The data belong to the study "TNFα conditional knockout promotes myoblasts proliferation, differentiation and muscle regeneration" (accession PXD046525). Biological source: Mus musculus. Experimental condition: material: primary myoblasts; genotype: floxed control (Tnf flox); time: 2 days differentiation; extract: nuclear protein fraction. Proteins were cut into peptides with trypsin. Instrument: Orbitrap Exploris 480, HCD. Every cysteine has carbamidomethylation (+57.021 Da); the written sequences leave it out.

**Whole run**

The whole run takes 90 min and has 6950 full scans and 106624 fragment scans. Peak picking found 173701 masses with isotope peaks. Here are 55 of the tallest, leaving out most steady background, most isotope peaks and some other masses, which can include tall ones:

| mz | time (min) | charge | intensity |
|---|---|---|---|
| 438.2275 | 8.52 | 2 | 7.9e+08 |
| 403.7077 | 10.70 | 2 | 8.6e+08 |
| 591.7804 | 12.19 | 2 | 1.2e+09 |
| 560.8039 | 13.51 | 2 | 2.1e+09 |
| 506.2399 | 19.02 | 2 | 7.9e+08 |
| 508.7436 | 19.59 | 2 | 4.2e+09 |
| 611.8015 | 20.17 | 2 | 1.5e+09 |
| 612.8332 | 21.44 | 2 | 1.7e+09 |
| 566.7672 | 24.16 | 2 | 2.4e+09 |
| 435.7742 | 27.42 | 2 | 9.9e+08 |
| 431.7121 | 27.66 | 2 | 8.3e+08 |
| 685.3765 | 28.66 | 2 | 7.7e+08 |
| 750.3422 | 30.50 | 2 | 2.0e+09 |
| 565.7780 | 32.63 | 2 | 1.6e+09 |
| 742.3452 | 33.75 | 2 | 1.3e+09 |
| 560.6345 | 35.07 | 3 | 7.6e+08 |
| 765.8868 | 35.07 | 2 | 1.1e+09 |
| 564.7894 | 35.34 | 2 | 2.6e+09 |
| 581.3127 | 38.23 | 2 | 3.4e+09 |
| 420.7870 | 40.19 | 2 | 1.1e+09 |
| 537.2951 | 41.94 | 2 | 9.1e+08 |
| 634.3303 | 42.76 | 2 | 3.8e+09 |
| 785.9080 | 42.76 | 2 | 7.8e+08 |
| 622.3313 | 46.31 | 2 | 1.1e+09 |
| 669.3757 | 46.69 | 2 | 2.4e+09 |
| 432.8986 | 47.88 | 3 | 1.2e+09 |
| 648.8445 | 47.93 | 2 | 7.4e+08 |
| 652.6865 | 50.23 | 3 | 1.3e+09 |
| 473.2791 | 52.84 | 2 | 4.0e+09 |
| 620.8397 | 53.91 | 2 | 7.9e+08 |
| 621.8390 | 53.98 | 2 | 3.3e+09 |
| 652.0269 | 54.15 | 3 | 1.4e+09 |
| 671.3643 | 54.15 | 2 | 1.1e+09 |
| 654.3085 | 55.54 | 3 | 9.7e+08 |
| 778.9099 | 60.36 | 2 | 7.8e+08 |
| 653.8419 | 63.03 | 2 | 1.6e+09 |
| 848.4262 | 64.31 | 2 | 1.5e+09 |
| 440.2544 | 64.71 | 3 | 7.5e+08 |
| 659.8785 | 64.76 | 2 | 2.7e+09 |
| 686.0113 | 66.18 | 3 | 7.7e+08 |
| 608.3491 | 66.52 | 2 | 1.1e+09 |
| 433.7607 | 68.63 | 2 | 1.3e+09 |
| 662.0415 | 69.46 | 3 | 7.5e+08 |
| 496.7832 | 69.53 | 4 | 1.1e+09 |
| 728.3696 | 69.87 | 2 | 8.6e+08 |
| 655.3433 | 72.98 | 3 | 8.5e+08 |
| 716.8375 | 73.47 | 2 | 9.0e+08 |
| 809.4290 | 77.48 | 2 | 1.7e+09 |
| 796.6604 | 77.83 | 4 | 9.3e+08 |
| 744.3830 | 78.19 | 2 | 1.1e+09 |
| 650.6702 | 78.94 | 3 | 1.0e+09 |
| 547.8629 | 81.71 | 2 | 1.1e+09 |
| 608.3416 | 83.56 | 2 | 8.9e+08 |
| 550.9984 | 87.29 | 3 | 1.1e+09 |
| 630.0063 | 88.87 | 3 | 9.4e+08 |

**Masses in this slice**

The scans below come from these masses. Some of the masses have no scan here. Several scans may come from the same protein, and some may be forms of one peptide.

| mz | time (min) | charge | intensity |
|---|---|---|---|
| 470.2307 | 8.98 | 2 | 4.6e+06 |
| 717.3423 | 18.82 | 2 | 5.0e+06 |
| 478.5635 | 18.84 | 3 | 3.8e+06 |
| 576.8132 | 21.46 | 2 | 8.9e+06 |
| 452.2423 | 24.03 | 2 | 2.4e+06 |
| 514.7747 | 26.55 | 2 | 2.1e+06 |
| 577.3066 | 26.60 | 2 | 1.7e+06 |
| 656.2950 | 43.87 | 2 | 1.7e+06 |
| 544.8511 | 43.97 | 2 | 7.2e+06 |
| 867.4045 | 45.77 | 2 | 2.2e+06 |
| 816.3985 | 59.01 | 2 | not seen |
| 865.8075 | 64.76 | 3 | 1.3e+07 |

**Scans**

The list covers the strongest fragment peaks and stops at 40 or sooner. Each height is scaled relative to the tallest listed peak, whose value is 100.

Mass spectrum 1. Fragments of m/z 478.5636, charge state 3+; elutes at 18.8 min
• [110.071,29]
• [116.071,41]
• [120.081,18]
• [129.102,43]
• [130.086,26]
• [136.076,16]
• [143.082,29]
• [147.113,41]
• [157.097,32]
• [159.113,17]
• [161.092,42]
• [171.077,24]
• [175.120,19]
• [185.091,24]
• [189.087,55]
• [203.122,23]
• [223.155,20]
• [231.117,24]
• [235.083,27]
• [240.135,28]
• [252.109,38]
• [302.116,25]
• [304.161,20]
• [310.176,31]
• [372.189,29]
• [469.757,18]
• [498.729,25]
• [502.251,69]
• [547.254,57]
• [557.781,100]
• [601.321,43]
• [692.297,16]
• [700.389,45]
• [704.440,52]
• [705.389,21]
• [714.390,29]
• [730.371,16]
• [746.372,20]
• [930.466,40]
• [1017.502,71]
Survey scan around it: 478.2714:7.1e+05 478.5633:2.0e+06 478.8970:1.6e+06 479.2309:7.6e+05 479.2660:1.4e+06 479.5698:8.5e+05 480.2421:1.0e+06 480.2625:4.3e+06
Candidate sequences:
  STMPSSEGPHIYK (prob. 0.99)
Peak assignments: 110.07 is imm(H); 129.10 is y1-H2O; 130.09 is y1-NH3; 136.08 is imm(Y); 147.11 is y1; 161.09 is a2; 171.08 is b2-H2O; 189.09 is b2; 302.12 is b3-H2O; 310.18 is y2; 372.19 is y10(3+); 557.78 is y10(2+); 714.39 is y6; 930.47 is y8; 1017.50 is y9

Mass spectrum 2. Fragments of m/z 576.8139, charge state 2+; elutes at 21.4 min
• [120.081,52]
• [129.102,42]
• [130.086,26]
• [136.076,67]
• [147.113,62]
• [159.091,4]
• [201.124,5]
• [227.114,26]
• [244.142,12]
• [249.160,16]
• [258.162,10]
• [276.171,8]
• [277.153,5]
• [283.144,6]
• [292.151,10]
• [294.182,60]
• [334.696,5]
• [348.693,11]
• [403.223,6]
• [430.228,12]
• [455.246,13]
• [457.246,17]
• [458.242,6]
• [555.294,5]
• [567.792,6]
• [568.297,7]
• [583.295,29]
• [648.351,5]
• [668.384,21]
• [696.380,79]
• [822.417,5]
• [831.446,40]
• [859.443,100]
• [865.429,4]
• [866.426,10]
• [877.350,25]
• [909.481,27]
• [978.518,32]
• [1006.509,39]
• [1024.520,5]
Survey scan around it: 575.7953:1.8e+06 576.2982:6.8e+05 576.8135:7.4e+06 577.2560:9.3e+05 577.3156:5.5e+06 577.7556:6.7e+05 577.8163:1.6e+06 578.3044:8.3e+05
Candidate sequences:
  SRPGNALYFK (prob. 0.99)
Peak assignments: 120.08 is imm(F); 129.10 is y1-H2O; 130.09 is y1-NH3; 136.08 is imm(Y); 147.11 is y1; 227.11 is b2-NH3; 244.14 is b2; 276.17 is y2-H2O; 277.15 is y2-NH3; 283.14 is b6-H2O(2+); 292.15 is b6(2+); 294.18 is y2; 348.69 is b7(2+); 430.23 is b8(2+); 455.25 is y8(2+); 457.25 is y3; 568.30 is precursor-NH3(2+); 583.30 is b6; 668.38 is a7; 696.38 is b7; 831.45 is a8; 859.44 is b8; 909.48 is y8; 978.52 is a9; 1006.51 is b9

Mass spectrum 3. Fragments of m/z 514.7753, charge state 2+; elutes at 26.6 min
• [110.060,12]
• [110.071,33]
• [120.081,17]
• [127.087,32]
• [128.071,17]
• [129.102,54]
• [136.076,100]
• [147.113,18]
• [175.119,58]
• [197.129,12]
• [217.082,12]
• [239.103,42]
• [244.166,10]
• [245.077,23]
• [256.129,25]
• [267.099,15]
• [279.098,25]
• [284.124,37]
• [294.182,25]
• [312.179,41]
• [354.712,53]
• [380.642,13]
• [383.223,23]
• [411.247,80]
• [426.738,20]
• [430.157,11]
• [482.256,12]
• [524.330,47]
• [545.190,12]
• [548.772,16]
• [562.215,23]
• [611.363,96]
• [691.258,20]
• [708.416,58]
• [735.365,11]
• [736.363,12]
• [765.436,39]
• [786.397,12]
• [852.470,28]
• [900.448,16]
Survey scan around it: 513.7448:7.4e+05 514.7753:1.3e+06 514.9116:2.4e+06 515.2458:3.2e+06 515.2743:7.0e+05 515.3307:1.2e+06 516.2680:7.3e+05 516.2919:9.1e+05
Candidate sequences:
  KNYLTDFK (prob. 0.99)
Peak assignments: 120.08 is imm(F); 129.10 is y1-H2O; 136.08 is imm(Y); 147.11 is y1; 294.18 is y2; 312.18 is y5(2+); 735.37 is b6; 786.40 is y6; 900.45 is y7

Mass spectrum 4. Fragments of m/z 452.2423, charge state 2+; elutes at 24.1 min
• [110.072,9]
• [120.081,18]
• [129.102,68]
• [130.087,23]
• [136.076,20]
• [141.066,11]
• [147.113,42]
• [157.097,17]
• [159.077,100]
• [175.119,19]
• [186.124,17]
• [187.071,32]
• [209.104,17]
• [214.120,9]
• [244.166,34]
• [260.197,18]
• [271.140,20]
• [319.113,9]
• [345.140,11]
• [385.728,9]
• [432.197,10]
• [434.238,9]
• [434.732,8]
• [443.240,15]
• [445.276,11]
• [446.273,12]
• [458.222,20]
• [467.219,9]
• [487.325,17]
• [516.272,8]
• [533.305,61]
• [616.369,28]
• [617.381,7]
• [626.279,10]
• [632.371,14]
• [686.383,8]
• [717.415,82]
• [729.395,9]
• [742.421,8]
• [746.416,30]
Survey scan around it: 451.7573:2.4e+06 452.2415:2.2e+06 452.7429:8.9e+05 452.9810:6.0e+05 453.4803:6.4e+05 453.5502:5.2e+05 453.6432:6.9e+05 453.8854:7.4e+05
Candidate sequences:
  DATENLIK (prob. 0.99)
Peak assignments: 129.10 is y1-H2O; 130.09 is y1-NH3; 147.11 is y1; 159.08 is a2; 187.07 is b2; 244.17 is y4(2+); 260.20 is y2; 345.14 is int. TEN; 385.73 is y7-H2O(2+); 443.24 is precursor-H2O(2+); 458.22 is int. TENL; 487.33 is y4; 616.37 is y5; 626.28 is b6-H2O; 717.42 is y6
Probable second peptide in the scan: GVNVSALSR, 2+, precursor 451.76. Ions: 157.10 is b2; 175.12 is y1; 271.14 is b3; 446.27 is y4; 533.31 is y5; 632.37 is y6; 746.42 is y7

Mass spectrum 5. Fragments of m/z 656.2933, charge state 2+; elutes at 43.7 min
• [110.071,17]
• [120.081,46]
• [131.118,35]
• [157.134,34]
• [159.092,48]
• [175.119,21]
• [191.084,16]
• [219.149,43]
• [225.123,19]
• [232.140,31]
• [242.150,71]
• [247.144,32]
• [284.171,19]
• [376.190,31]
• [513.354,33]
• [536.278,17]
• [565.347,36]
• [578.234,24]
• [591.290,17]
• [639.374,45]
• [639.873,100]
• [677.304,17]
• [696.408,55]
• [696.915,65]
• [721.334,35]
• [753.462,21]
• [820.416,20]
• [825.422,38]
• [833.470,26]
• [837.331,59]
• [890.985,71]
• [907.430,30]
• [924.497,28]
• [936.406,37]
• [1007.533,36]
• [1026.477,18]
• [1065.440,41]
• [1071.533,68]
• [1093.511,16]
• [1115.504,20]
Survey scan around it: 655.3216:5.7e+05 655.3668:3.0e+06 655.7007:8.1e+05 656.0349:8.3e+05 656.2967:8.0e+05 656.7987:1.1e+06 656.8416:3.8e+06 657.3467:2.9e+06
Candidate sequences:
  VFEVCVCAN[Deamidated]GR (prob. 0.95)
Peak assignments: 120.08 is imm(F); 175.12 is y1; 219.15 is a2; 232.14 is y2; 247.14 is b2; 376.19 is b3; 578.23 is y5; 677.30 is y6; 837.33 is y7; 936.41 is y8; 1065.44 is y9

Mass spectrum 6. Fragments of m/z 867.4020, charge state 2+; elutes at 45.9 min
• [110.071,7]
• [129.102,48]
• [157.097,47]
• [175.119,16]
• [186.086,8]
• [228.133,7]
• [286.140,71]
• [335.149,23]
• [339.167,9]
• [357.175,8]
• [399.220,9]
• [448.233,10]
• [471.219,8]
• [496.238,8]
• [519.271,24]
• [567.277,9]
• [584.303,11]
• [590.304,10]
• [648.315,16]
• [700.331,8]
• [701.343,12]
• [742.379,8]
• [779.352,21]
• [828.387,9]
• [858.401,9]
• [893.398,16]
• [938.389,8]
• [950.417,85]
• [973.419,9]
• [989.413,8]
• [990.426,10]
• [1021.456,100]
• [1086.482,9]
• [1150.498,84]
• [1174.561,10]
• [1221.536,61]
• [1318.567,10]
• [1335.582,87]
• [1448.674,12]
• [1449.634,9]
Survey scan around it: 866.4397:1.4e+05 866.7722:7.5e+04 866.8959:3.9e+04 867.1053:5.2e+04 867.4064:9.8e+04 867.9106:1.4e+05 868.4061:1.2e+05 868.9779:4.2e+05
Candidate sequences:
  GVEINAEAGNMEAICR (prob. 0.99)
Peak assignments: 129.10 is a2; 157.10 is b2; 175.12 is y1; 186.09 is int. NA; 228.13 is int. IN; 286.14 is b3; 335.15 is y2; 339.17 is int. EIN-H2O; 357.18 is int. EIN; 399.22 is b4; 448.23 is y3; 496.24 is b5-NH3; 519.27 is y4; 567.28 is b6-NH3; 584.30 is b6; 648.32 is y5; 779.35 is y6; 858.40 is precursor-H2O(2+); 893.40 is y7; 950.42 is y8; 1021.46 is y9; 1086.48 is b11; 1150.50 is y10; 1221.54 is y11; 1335.58 is y12; 1448.67 is y13

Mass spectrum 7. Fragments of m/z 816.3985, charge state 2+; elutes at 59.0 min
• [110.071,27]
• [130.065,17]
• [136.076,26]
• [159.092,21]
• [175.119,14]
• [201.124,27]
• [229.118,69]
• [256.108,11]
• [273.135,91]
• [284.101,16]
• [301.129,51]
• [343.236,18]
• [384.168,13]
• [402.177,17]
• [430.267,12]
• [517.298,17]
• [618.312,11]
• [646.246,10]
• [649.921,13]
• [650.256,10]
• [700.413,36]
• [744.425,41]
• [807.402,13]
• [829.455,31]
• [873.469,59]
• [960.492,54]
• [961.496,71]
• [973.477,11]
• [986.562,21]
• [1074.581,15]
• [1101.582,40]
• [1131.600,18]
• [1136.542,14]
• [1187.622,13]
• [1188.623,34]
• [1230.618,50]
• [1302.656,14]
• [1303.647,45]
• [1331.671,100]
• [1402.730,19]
Candidate sequences:
  NWTEDIEGGISSPVK (prob. 0.99)
Peak assignments: 159.09 is imm(W); 201.12 is int. IS; 273.14 is a2; 284.10 is b2-NH3; 301.13 is b2; 343.24 is y3; 384.17 is b3-H2O; 402.18 is b3; 430.27 is y4; 517.30 is y5; 646.25 is b5; 744.43 is y8; 807.40 is precursor-H2O(2+); 873.47 is y9; 986.56 is y10; 1101.58 is y11; 1230.62 is y12; 1331.67 is y13
Probable second peptide in the scan: VEVDGGIMEGGGQILR, 2+, precursor 815.42. Ions: 175.12 is y1; 229.12 is b2; 700.41 is y7; 829.46 is y8; 960.49 is y9; 1187.62 is y12; 1302.66 is y13

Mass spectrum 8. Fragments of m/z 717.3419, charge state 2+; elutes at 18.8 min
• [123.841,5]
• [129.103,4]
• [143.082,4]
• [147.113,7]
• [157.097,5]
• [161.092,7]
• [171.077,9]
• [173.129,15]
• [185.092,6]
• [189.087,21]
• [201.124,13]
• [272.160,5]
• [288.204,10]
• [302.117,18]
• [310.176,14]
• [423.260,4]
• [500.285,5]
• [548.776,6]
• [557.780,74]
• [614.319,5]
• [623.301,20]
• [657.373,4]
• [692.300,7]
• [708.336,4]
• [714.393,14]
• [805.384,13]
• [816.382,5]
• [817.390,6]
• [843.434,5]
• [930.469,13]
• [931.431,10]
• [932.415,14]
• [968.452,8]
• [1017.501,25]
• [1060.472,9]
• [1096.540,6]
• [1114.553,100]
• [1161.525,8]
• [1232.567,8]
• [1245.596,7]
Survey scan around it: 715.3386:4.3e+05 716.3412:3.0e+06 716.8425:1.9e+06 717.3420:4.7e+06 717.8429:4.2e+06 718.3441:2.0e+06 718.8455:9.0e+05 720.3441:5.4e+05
Same neutral mass as scan 1, in a different charge state and at about the same time. Shared peaks include scan 1's b2, y1, y2, y6, y8, y9 and y10(2+).
Candidate sequences:
  STMPSSEGPHIYK (prob. 0.99)
Peak assignments: 129.10 is y1-H2O; 147.11 is y1; 157.10 is int. PS-CO; 161.09 is a2; 171.08 is b2-H2O; 185.09 is int. PS; 189.09 is b2; 302.12 is b3-H2O; 310.18 is y2; 423.26 is y3; 548.78 is y10-H2O(2+); 557.78 is y10(2+); 623.30 is y11(2+); 657.37 is y5; 708.34 is precursor-H2O(2+); 714.39 is y6; 843.43 is y7; 930.47 is y8; 1017.50 is y9; 1096.54 is y10-H2O; 1114.55 is y10; 1245.60 is y11

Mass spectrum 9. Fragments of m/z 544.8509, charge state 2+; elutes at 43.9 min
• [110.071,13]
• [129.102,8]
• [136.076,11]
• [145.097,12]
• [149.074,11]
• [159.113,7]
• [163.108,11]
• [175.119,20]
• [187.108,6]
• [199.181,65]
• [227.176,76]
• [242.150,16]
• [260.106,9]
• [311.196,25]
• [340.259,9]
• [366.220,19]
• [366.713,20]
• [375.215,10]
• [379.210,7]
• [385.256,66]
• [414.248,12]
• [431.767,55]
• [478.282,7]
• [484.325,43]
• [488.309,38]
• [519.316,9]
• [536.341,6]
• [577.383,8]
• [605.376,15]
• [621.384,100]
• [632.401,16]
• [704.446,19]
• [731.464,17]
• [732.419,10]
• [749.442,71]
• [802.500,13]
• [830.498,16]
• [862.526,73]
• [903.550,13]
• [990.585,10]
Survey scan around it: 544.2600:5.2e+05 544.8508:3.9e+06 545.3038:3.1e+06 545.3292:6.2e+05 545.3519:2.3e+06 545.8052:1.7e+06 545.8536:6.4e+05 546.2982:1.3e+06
Candidate sequences:
  LLLQHVPLR (prob. 0.99)
Peak assignments: 110.07 is imm(H); 175.12 is y1; 199.18 is a2; 227.18 is b2; 242.15 is int. LQ; 311.20 is y5(2+); 340.26 is b3; 366.71 is y6-NH3(2+); 379.21 is int. LQH; 385.26 is y3; 431.77 is y7(2+); 484.33 is y4; 488.31 is y8(2+); 536.34 is precursor-NH3(2+); 577.38 is a5; 605.38 is b5; 621.38 is y5; 704.45 is b6; 732.42 is y6-NH3; 749.44 is y6; 862.53 is y7
Probable second peptide in the scan: VSTAVLSITAK, 2+, precursor 545.33. Ions: 187.11 is b2; 519.32 is y5; 632.40 is y6; 731.46 is y7; 802.50 is y8; 903.55 is y9; 990.59 is y10

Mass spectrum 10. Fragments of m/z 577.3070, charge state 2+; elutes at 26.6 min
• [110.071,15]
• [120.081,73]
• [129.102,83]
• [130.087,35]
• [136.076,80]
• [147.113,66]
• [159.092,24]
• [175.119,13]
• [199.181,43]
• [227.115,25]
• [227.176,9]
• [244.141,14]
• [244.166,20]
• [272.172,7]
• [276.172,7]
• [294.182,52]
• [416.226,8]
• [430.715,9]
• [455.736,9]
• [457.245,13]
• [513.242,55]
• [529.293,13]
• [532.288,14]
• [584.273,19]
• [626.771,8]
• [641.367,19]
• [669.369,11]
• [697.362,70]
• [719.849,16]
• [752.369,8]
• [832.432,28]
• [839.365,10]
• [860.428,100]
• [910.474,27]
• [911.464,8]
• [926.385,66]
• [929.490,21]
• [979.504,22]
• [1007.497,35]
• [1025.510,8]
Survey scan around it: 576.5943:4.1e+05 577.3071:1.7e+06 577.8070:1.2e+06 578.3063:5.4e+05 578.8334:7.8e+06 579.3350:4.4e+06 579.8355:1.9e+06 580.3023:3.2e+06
Against scan 2, this peptide measures about 0.99 Da heavier. Shared peaks include scan 2's b2, y1, y2 and y3. Shifted by that mass, divided by the ion's charge: scan 2's b6 to 584.27, b7 to 697.36, b8 to 860.43, b8(2+) to 430.72, b9 to 1007.50.
Candidate sequences:
  SRPGN[Deamidated]ALYFK (prob. 0.98)
Peak assignments: 120.08 is imm(F); 129.10 is y1-H2O; 130.09 is y1-NH3; 136.08 is imm(Y); 147.11 is y1; 227.12 is b2-NH3; 244.14 is b2; 276.17 is y2-H2O; 294.18 is y2; 430.72 is b8(2+); 455.74 is y8(2+); 457.25 is y3; 513.24 is b5; 584.27 is b6; 641.37 is y5; 669.37 is a7; 697.36 is b7; 832.43 is a8; 860.43 is b8; 910.47 is y8; 979.50 is a9; 1007.50 is b9

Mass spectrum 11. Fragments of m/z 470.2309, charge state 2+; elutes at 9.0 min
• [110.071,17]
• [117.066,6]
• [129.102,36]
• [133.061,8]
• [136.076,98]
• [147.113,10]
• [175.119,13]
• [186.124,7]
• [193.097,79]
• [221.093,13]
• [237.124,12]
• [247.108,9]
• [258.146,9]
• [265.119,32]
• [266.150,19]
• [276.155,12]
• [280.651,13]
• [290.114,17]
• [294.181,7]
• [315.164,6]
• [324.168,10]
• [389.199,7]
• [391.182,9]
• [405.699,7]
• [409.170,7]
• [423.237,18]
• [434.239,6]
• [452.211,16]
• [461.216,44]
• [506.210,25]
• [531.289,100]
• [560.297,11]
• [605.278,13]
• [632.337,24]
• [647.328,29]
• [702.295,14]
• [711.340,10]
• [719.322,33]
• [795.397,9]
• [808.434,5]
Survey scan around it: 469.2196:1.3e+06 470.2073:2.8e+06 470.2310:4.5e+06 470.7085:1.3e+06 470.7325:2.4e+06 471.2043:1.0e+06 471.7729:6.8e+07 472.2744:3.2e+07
Candidate sequences:
  GSYTPTGTR (prob. 0.99)
Peak assignments: 117.07 is a2; 136.08 is imm(Y); 175.12 is y1; 237.12 is int. YT-CO; 247.11 is int. YT-H2O; 265.12 is int. YT; 266.15 is y5(2+); 290.11 is b3-H2O; 389.20 is y7-H2O(2+); 409.17 is b4; 434.24 is y4; 461.22 is precursor-H2O(2+); 531.29 is y5; 632.34 is y6; 795.40 is y7

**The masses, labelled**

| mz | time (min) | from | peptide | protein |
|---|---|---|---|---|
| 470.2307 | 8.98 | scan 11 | GSYTPTGTR | Sgcd |
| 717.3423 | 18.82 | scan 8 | STMPSSEGPHIYK | Sgcd |
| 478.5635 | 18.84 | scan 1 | STMPSSEGPHIYK | Sgcd |
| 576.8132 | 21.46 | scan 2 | SRPGNALYFK | Sgcd |
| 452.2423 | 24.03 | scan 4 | DATENLIK | Tex10 |
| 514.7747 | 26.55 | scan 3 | KNYLTDFK | Tex10 |
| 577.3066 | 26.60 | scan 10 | SRPGN[Deamidated]ALYFK | Sgcd |
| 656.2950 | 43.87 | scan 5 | VFEVCVCAN[Deamidated]GR | Sgcd |
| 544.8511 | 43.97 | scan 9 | LLLQHVPLR | Tex10 |
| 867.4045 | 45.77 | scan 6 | GVEINAEAGNMEAICR | Sgcd |
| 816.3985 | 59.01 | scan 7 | NWTEDIEGGISSPVK | Nfic |
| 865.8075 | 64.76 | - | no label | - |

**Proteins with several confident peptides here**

- Scans 1, 2, 5, 6, 8, 10 and 11: 5 peptides of Delta-sarcoglycan (Sgcd, P82347). These scans cover residues 11-23, 95-104, 206-221, 248-256 and 259-269 of its 289 residues.
- Scans 3, 4 and 9: 3 peptides of Testis-expressed protein 10 (Tex10, Q3URQ0). These scans cover residues 384-391, 496-503 and 865-873 of its 928 residues.